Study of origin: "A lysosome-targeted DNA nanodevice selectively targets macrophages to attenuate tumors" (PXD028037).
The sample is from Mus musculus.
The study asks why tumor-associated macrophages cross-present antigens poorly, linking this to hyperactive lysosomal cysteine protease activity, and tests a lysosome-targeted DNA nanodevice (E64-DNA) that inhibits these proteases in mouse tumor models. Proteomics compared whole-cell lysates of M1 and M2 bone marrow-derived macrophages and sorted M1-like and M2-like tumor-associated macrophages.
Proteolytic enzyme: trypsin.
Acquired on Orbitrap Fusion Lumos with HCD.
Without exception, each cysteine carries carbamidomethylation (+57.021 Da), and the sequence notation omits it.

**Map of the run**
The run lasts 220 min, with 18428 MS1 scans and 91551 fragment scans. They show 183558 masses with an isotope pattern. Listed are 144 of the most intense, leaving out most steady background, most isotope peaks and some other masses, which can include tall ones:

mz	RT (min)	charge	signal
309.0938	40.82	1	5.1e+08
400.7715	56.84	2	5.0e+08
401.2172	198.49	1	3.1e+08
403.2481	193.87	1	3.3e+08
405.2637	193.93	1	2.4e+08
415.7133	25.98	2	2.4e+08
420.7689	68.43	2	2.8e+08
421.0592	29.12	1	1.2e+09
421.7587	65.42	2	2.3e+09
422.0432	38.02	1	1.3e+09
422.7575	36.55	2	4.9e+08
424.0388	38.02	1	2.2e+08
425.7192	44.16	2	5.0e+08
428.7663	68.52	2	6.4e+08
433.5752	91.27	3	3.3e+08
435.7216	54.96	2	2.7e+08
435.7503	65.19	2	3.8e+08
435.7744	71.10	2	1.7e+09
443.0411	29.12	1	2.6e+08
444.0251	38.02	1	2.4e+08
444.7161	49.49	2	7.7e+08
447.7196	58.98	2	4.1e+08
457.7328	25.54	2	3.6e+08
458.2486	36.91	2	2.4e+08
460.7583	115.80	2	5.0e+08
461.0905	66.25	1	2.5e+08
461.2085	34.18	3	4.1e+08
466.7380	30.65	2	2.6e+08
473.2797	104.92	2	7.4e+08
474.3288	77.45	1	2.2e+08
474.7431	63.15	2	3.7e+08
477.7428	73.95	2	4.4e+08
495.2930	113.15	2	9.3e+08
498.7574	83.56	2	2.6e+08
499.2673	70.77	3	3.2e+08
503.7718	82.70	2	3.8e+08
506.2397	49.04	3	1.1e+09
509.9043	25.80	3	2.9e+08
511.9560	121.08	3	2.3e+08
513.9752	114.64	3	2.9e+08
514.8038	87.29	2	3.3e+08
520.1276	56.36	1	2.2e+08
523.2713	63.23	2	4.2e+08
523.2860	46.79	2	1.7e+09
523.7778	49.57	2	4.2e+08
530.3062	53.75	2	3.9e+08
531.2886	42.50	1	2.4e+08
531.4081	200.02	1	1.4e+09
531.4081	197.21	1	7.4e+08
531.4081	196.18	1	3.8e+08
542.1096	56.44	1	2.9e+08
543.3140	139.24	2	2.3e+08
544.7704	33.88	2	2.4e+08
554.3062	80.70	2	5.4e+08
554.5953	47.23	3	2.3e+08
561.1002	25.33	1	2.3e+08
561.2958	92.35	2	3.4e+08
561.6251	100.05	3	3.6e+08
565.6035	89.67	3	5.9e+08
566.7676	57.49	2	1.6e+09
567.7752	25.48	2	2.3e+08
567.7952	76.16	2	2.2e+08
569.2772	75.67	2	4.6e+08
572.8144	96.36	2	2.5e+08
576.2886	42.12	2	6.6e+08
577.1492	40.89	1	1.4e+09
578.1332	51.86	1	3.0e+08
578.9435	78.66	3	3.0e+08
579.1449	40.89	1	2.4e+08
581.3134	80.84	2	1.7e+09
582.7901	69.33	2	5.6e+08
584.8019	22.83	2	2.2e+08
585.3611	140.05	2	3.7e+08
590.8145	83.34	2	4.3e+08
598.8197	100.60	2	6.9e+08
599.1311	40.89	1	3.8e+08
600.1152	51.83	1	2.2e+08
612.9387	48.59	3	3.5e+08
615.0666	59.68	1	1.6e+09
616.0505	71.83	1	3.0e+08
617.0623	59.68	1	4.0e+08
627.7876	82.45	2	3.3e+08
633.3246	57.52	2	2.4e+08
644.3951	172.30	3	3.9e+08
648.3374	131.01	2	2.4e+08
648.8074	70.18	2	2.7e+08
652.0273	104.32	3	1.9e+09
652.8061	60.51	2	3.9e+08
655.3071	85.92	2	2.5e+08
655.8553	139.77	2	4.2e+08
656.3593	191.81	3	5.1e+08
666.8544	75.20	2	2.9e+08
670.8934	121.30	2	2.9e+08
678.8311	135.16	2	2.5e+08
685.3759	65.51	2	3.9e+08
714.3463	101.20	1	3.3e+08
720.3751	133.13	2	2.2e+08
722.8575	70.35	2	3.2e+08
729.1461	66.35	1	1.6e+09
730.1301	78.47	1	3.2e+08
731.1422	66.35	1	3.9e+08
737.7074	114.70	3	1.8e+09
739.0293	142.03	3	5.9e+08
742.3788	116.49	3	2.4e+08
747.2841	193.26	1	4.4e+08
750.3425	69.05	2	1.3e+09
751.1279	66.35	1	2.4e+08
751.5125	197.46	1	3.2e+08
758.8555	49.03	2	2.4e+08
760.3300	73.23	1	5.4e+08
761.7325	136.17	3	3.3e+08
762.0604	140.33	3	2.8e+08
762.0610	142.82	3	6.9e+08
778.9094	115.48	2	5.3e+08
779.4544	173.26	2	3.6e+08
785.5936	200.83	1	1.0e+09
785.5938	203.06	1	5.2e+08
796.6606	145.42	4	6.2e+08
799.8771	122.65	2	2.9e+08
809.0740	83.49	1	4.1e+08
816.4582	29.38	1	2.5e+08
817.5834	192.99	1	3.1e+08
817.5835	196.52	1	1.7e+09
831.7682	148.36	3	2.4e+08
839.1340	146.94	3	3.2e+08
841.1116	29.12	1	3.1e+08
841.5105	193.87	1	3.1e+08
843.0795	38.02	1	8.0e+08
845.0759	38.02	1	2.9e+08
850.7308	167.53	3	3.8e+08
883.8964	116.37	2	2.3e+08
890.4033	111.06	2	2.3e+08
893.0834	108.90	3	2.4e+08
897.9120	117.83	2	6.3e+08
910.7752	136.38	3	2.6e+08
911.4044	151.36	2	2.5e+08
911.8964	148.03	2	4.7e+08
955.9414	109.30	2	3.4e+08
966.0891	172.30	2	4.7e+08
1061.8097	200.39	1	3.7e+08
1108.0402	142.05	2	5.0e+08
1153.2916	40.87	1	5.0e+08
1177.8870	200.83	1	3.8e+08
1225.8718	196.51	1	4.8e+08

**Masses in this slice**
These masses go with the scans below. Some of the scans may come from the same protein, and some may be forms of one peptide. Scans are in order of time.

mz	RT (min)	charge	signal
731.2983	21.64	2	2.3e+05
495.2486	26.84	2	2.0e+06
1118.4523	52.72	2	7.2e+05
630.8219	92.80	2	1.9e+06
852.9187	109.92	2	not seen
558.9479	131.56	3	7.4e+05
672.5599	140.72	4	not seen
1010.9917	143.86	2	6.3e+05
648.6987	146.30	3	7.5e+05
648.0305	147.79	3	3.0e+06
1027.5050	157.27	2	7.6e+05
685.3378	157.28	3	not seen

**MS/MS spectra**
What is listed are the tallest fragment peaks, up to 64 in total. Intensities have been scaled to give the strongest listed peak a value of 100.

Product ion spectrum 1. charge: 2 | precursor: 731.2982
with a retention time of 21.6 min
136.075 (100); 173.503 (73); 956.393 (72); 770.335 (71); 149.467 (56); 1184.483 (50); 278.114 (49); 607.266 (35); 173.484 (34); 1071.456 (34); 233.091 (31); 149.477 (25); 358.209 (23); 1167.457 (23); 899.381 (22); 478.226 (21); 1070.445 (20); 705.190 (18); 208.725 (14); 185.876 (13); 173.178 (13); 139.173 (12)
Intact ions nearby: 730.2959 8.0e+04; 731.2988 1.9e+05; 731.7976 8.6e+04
Suggested sequence: YNNNGEYEESSR
Match probability: 99%
Source protein: Phosphatidylinositol 3,4,5-trisphosphate-dependent Rac exchanger 1 protein (Prex1, Q69ZK0)
Assigned peaks: 136.075 (imm. Y), 278.114 (b2+), 478.226 (y4+), 607.266 (y5+), 770.335 (y6+), 899.381 (y7+), 956.393 (y8+), 1070.445 (y9+), 1167.457 (y10-NH3+), 1184.483 (y10+)

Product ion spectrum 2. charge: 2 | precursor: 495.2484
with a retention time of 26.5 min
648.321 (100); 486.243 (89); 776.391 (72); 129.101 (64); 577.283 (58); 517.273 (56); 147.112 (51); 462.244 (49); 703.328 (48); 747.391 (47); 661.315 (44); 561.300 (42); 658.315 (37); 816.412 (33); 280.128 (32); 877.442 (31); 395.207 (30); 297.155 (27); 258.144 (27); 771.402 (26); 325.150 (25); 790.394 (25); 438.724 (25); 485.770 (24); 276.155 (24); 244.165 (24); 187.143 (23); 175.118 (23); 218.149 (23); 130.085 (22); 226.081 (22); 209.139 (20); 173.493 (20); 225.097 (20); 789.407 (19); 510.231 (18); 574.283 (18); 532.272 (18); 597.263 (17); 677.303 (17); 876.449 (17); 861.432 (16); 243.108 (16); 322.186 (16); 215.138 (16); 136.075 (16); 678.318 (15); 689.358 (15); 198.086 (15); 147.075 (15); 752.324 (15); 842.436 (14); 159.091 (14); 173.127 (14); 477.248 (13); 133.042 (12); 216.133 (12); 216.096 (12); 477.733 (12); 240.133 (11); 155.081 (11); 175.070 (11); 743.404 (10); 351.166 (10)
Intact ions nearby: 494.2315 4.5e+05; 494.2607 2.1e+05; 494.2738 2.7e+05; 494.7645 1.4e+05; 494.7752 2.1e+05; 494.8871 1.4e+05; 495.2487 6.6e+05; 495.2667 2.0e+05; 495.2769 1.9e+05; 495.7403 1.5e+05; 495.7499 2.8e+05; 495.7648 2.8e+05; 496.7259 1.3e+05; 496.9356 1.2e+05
Suggested sequence: QNVADSVEK
Match probability: 99%
Source protein: Phosphatidylinositol 3,4,5-trisphosphate-dependent Rac exchanger 1 protein (Prex1, Q69ZK0)
Assigned peaks: 129.101 (y1-H2O+), 130.085 (y1-NH3+), 147.112 (y1+), 225.097 (b2-H2O+), 226.081 (b2-NH3+), 243.108 (b2+), 258.144 (y2-H2O+), 276.155 (y2+), 325.150 (b3-NH3+), 395.207 (b4-H2O+), 486.243 (p-H2O++), 510.231 (b5-H2O+), 577.283 (y5+), 597.263 (b6-H2O+), 648.321 (y6+), 747.391 (y7+), 861.432 (y8+)

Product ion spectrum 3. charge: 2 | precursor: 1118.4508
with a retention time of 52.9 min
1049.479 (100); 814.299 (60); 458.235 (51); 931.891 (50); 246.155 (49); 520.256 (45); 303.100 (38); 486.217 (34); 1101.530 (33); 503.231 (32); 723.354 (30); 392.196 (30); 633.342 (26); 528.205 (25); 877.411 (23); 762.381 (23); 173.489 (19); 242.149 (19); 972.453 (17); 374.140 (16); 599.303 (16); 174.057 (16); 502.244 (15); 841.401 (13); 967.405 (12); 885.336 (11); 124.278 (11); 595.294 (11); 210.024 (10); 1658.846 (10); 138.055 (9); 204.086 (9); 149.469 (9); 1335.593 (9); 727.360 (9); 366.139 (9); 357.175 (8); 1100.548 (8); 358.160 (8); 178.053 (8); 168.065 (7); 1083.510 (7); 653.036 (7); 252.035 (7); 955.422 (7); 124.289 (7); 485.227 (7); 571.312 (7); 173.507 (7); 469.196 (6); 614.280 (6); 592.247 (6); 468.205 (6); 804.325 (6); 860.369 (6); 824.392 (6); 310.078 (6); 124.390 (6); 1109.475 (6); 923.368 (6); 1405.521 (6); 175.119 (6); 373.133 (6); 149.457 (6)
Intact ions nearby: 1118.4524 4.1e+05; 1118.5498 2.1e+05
Suggested sequence: (ac)-MEAPGSGGGDGGGDPGGDGAHPDAR
Match probability: 90%
Source protein: Phosphatidylinositol 3,4,5-trisphosphate-dependent Rac exchanger 1 protein (Prex1, Q69ZK0)
Assigned peaks: 174.057 (b1+), 175.119 (y1+), 246.155 (y2+), 303.100 (b2+), 374.140 (b3+), 458.235 (y4+), 528.205 (b5+), 595.294 (y5+), 723.354 (y7+), 923.368 (y22-NH3++), 931.891 (y22++), 967.405 (y23++), 1049.479 (y11+)

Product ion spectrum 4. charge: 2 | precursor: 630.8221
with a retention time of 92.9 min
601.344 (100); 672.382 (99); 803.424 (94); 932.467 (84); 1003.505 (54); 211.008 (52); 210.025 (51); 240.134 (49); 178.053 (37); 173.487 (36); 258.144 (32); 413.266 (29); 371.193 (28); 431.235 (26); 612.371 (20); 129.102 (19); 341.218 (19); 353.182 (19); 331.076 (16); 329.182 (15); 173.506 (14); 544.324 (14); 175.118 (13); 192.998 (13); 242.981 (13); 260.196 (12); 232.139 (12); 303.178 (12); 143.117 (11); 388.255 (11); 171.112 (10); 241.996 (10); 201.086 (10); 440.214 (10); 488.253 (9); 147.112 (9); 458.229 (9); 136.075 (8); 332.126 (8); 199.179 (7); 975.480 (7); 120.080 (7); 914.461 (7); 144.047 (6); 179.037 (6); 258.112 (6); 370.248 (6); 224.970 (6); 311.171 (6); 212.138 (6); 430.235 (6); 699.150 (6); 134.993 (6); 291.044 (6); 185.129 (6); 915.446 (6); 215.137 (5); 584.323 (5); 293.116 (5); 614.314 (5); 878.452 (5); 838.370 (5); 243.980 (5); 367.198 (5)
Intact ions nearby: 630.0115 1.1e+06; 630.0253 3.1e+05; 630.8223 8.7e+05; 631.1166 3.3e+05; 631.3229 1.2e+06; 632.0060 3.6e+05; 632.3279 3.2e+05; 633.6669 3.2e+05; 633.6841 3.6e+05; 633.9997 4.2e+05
Suggested sequence: GSLAEMAGLQAGR
Match probability: 99%
Source protein: Phosphatidylinositol 3,4,5-trisphosphate-dependent Rac exchanger 1 protein (Prex1, Q69ZK0)
Assigned peaks: 143.117 (int GL-CO), 171.112 (int GL), 175.118 (y1+), 185.129 (int LA), 201.086 (int AE), 232.139 (y2+), 240.134 (b3-H2O+), 258.144 (b3+), 303.178 (y3+), 311.171 (b4-H2O+), 329.182 (b4+), 332.126 (int AEM), 431.235 (y4+), 440.214 (b5-H2O+), 458.229 (b5+), 544.324 (y5+), 584.323 (y6-NH3+), 601.344 (y6+), 672.382 (y7+), 803.424 (y8+), 914.461 (y9-H2O+), 915.446 (y9-NH3+), 932.467 (y9+), 1003.505 (y10+)

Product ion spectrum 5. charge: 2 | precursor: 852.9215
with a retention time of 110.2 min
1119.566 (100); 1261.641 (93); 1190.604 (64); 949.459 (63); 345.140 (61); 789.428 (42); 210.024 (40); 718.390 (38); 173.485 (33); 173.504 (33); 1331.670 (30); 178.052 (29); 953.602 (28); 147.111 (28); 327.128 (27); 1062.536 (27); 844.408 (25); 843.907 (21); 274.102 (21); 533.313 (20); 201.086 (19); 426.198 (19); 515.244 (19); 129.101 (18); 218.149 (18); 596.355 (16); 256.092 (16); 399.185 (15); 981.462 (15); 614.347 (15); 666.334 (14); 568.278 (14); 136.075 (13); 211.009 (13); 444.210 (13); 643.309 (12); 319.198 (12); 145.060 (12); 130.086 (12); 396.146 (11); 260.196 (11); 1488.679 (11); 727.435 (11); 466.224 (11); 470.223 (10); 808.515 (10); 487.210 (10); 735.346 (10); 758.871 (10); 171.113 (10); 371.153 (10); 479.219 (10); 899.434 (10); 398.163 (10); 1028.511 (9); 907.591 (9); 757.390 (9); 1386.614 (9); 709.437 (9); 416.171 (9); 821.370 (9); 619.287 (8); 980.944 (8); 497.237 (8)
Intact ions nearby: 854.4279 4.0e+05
Suggested sequence: GSEAVAAGLCAGQCILK
Match probability: 99%
Source protein: Phosphatidylinositol 3,4,5-trisphosphate-dependent Rac exchanger 1 protein (Prex1, Q69ZK0)
Assigned peaks: 129.101 (y1-H2O+), 130.086 (y1-NH3+), 145.060 (b2+), 147.111 (y1+), 171.113 (int AV), 201.086 (int EA), 256.092 (b3-H2O+), 260.196 (y2+), 274.102 (b3+), 327.128 (b4-H2O+), 345.140 (b4+), 426.198 (b5-H2O+), 444.210 (b5+), 497.237 (b6-H2O+), 515.244 (b6+), 533.313 (y4+), 568.278 (b7-H2O+), 643.309 (b8+), 718.390 (y6+), 789.428 (y7+), 843.907 (p-H2O++), 844.408 (p-NH3++), 949.459 (y8+), 1062.536 (y9+), 1119.566 (y10+), 1190.604 (y11+), 1261.641 (y12+)

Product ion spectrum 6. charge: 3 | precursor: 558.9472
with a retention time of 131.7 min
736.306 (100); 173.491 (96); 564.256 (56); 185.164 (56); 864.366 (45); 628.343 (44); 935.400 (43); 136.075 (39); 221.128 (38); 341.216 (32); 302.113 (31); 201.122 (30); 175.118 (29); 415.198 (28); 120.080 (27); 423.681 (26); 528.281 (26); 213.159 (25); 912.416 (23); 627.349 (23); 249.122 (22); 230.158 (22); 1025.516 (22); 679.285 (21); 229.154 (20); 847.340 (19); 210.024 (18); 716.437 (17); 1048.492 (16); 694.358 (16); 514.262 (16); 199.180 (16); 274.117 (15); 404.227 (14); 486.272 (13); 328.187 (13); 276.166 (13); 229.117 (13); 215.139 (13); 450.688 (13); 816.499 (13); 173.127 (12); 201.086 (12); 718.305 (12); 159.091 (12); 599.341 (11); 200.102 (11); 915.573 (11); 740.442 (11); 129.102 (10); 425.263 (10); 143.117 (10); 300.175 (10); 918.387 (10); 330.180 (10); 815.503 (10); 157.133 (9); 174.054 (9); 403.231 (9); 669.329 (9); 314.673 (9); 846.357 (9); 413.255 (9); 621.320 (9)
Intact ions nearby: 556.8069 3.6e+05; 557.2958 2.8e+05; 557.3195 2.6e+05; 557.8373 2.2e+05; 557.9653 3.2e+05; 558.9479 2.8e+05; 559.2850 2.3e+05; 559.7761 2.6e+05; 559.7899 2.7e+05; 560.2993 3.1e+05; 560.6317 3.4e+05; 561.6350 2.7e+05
Suggested sequence: LVDWLLAQGDCQTR
Match probability: 99%
Source protein: Phosphatidylinositol 3,4,5-trisphosphate-dependent Rac exchanger 1 protein (Prex1, Q69ZK0)
Assigned peaks: 159.091 (imm. W), 175.118 (y1+), 185.164 (a2+), 200.102 (int AQ), 213.159 (b2+), 274.117 (y4-NH3++), 276.166 (y2+), 302.113 (int DW), 328.187 (b3+), 404.227 (y3+), 413.255 (int WLL), 415.198 (int DWL), 423.681 (y7-H2O++), 486.272 (a4+), 514.262 (b4+), 528.281 (int DWLL), 564.256 (y4+), 627.349 (b5+), 679.285 (y5+), 718.305 (y6-H2O+), 736.306 (y6+), 740.442 (b6+), 846.357 (y7-H2O+), 847.340 (y7-NH3+), 864.366 (y7+), 918.387 (y8-NH3+), 935.400 (y8+), 1048.492 (y9+)

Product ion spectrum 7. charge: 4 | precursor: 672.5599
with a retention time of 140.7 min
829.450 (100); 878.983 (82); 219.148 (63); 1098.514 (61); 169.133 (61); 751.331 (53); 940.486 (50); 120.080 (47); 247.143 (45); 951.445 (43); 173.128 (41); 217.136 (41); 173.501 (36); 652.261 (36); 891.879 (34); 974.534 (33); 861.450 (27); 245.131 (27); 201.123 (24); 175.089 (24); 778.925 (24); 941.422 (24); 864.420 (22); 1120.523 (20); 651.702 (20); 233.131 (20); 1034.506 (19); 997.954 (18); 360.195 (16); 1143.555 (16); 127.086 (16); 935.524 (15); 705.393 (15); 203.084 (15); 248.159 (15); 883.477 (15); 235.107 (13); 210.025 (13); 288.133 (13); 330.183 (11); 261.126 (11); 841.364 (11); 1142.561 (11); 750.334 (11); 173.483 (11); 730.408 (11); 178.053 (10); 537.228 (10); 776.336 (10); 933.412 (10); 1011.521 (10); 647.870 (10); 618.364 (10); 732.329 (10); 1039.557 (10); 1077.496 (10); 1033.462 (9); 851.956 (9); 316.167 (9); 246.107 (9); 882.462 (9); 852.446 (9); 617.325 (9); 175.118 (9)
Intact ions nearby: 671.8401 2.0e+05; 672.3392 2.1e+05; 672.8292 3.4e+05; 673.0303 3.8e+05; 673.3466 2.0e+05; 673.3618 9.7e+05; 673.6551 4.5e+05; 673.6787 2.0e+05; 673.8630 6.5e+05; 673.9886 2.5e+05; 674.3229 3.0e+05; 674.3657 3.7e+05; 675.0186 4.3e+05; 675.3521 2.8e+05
Suggested sequence: LMAMSSAIVTMSHYEFHNICDTK selected as M+1
Match probability: 99%
Source protein: Phosphatidylinositol 3,4,5-trisphosphate-dependent Rac exchanger 1 protein (Prex1, Q69ZK0)
Assigned peaks: 120.080 (imm. F), 217.136 (a2+), 245.131 (b2+), 248.159 (y2+), 316.167 (b3+), 732.329 (y11++), 750.334 (y6+), 841.364 (y13++), 891.879 (y14++), 941.422 (y15++), 997.954 (y16++), 1033.462 (y17++), 1120.523 (y19++)

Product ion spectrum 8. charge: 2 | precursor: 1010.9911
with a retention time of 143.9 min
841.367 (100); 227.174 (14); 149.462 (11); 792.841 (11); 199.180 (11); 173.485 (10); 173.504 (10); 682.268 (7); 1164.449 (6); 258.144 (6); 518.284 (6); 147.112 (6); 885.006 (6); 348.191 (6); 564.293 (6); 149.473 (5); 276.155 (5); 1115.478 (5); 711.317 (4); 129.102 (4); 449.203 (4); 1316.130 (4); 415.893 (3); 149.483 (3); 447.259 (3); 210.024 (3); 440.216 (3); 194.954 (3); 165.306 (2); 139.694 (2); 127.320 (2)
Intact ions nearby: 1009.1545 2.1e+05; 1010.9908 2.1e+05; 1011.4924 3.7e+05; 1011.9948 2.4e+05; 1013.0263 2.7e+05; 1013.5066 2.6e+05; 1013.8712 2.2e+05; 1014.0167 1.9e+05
Suggested sequence: LLIPPQEDDYGFDLEEK
Match probability: 90%
Source protein: Phosphatidylinositol 3,4,5-trisphosphate-dependent Rac exchanger 1 protein (Prex1, Q69ZK0)
Assigned peaks: 129.102 (y1-H2O+), 147.112 (y1+), 199.180 (a2+), 227.174 (b2+), 258.144 (y2-H2O+), 276.155 (y2+), 518.284 (y4+), 682.268 (int PPQEDD), 792.841 (y13++), 841.367 (y14++), 1115.478 (y9+)

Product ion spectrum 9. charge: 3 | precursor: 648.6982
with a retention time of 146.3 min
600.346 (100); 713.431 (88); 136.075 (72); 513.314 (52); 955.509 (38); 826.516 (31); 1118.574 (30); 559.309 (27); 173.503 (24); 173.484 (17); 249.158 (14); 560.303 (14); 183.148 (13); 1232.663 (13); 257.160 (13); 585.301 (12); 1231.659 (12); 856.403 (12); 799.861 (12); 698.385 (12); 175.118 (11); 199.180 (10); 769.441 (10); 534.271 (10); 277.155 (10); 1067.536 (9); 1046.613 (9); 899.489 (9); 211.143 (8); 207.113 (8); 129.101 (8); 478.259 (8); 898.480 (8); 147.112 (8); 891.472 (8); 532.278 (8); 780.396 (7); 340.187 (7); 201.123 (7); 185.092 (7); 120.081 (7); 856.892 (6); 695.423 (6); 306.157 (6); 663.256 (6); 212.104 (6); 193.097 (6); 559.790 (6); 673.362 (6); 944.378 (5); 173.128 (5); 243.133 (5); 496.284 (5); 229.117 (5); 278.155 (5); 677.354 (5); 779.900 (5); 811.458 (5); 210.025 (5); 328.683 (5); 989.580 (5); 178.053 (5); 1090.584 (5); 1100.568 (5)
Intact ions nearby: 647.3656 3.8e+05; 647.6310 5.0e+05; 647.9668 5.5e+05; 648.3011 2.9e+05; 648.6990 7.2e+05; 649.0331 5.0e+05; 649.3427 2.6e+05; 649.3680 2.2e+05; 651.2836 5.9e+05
Suggested sequence: KTTDIPLEGYLLSPIQR
Match probability: 99%
Source protein: Phosphatidylinositol 3,4,5-trisphosphate-dependent Rac exchanger 1 protein (Prex1, Q69ZK0)
Assigned peaks: 136.075 (imm. Y), 173.128 (int LS-CO), 175.118 (y1+), 183.148 (int IP-CO), 185.092 (int SP), 201.123 (int LS), 211.143 (int IP), 229.117 (int DI), 243.133 (int LE), 249.158 (int YL-CO), 257.160 (y4++), 277.155 (int YL), 328.683 (b6++), 340.187 (int PLE), 478.259 (b9++), 496.284 (y4-NH3+), 513.314 (y4+), 559.309 (b5+), 559.790 (b10++), 600.346 (y5+), 695.423 (y6-H2O+), 713.431 (y6+), 769.441 (b7+), 826.516 (y7+), 898.480 (b8+), 899.489 (y16-H2O++), 955.509 (b9+), 989.580 (y8+), 1046.613 (y9+), 1090.584 (a10+), 1100.568 (b10-H2O+), 1118.574 (b10+), 1231.659 (b11+), 1232.663 (b11+ isotope)

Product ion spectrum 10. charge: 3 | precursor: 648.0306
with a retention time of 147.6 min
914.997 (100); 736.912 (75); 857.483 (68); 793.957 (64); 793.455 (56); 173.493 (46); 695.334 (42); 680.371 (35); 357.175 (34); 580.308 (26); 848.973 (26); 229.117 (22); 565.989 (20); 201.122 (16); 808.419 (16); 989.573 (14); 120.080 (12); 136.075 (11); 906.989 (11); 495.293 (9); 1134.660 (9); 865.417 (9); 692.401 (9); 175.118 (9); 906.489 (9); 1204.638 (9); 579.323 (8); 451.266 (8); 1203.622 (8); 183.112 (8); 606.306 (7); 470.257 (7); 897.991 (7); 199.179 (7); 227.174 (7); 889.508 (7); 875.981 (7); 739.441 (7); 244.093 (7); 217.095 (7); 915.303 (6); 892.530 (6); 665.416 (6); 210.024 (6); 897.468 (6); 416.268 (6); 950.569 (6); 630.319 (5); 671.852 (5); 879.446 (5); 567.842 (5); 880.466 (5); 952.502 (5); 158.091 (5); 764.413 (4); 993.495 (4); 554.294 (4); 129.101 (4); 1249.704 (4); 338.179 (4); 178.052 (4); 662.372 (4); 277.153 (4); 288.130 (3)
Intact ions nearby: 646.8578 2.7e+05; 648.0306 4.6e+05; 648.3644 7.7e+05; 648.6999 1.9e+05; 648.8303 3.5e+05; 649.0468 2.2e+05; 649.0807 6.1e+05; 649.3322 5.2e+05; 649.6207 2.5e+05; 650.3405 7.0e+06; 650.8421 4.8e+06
Suggested sequence: IDQLIRPINALDELYR
Match probability: 99%
Source protein: Phosphatidylinositol 3,4,5-trisphosphate-dependent Rac exchanger 1 protein (Prex1, Q69ZK0)
Assigned peaks: 136.075 (imm. Y), 158.091 (y1-NH3+), 175.118 (y1+), 199.179 (int LI-CO), 201.122 (a2+), 227.174 (int LI), 229.117 (b2+), 244.093 (int DQ), 277.153 (int LY), 338.179 (y2+), 357.175 (b3+), 451.266 (y3+), 470.257 (b4+), 580.308 (y4+), 671.852 (y11-NH3++), 680.371 (y11++), 695.334 (y5+), 736.912 (y12++), 739.441 (b6+), 793.455 (y13++), 793.957 (b14-H2O++), 808.419 (y6+), 848.973 (y14-NH3++), 857.483 (y14++), 875.981 (b15-NH3++), 879.446 (y7+), 906.489 (y15-NH3++), 906.989 (y15-NH3++ isotope), 914.997 (y15++), 993.495 (y8+), 1134.660 (b10+), 1203.622 (y10+)

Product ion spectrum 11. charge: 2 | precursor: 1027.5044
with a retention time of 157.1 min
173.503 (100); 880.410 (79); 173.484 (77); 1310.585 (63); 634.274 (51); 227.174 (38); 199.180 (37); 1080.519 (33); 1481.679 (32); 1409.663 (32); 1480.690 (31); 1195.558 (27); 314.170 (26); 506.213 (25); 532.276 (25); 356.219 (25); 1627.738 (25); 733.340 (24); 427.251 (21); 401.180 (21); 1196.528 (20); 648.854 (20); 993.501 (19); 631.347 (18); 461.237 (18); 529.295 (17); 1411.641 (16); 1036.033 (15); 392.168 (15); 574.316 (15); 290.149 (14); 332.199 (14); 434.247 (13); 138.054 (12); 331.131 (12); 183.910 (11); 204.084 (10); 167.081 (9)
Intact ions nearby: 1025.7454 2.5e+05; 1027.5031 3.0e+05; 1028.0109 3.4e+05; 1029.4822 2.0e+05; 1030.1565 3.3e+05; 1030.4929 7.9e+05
Suggested sequence: ILEAFAVDDSIFVQNCGR
Match probability: 99%
Source protein: Phosphatidylinositol 3,4,5-trisphosphate-dependent Rac exchanger 1 protein (Prex1, Q69ZK0)
Assigned peaks: 199.180 (a2+), 227.174 (b2+), 290.149 (int AFA), 314.170 (int LEA), 356.219 (b3+), 392.168 (y3+), 427.251 (b4+), 461.237 (int LEAF), 506.213 (y4+), 574.316 (b5+), 634.274 (y5+), 733.340 (y6+), 880.410 (y7+), 993.501 (y8+), 1080.519 (y9+), 1195.558 (y10+), 1310.585 (y11+), 1409.663 (y12+), 1480.690 (y13+), 1627.738 (y14+)

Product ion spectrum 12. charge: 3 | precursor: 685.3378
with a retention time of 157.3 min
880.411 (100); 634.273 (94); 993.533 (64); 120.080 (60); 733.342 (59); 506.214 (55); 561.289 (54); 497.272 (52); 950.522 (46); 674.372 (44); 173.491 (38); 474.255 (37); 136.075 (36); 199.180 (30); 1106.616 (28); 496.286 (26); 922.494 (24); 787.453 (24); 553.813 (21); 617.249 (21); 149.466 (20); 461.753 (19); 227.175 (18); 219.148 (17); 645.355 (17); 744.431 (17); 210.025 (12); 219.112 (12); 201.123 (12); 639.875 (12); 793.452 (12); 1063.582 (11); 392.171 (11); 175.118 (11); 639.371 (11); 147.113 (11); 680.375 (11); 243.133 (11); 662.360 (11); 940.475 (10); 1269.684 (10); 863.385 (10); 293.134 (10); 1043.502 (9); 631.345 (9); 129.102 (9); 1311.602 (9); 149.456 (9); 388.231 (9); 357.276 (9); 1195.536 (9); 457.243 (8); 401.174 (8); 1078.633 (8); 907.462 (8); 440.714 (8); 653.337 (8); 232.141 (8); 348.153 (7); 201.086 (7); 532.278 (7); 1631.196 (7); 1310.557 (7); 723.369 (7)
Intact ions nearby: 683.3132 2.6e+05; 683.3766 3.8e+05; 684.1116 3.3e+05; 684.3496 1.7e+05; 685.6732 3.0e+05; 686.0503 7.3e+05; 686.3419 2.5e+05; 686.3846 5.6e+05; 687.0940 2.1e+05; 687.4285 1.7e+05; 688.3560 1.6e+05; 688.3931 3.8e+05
The same neutral mass as scan 11, in a different charge state and at about the same time. The peaks in common include that scan's b2+, y3+, y4+, y5+, y6+, y7+, y10+ and y11+.
Suggested sequence: ILEAFAVDDSIFVQNCGR
Match probability: 99%
Source protein: Phosphatidylinositol 3,4,5-trisphosphate-dependent Rac exchanger 1 protein (Prex1, Q69ZK0)
Assigned peaks: 120.080 (imm. F), 175.118 (y1+), 199.180 (a2+), 227.175 (b2+), 232.141 (y2+), 348.153 (int EAF), 392.171 (y3+), 440.714 (y7++), 506.214 (y4+), 617.249 (y5-NH3+), 634.273 (y5+), 645.355 (b6+), 733.342 (y6+), 744.431 (b7+), 863.385 (y7-NH3+), 880.411 (y7+), 1043.502 (b10-H2O+), 1195.536 (y10+), 1310.557 (y11+)
Apparently also in the isolation window: REPIPSLEAIYLLSPTEK [z=3] - 147.113 (y1+), 474.255 (y4+), 496.286 (b4+), 561.289 (y5+), 674.372 (y6+), 680.375 (b6+), 787.453 (y7+), 793.452 (b7+), 922.494 (b8+), 950.522 (y8+), 993.533 (b9+), 1106.616 (b10+), 1269.684 (b11+)

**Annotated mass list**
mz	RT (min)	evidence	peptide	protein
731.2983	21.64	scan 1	YNNNGEYEESSR	Prex1
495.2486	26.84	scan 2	QNVADSVEK	Prex1
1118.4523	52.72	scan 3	(ac)-MEAPGSGGGDGGGDPGGDGAHPDAR	Prex1
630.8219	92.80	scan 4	GSLAEMAGLQAGR	Prex1
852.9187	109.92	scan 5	GSEAVAAGLCAGQCILK	Prex1
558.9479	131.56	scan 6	LVDWLLAQGDCQTR	Prex1
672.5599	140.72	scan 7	LMAMSSAIVTMSHYEFHNICDTK selected as M+1	Prex1
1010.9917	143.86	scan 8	LLIPPQEDDYGFDLEEK	Prex1
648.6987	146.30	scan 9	KTTDIPLEGYLLSPIQR	Prex1
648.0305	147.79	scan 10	IDQLIRPINALDELYR	Prex1
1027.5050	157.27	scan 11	ILEAFAVDDSIFVQNCGR	Prex1
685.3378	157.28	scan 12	ILEAFAVDDSIFVQNCGR	Prex1

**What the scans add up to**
- Scans 1, 2, 3, 4, 5, 6, 7, 8, 9, 10, 11 and 12: 11 peptides of Phosphatidylinositol 3,4,5-trisphosphate-dependent Rac exchanger 1 protein (Prex1, Q69ZK0). These scans cover residues 1-25, 76-84, 177-193, 543-556, 621-637, 649-661, 732-748, 876-916, 1341-1352 and 1520-1535 of its 1650 residues.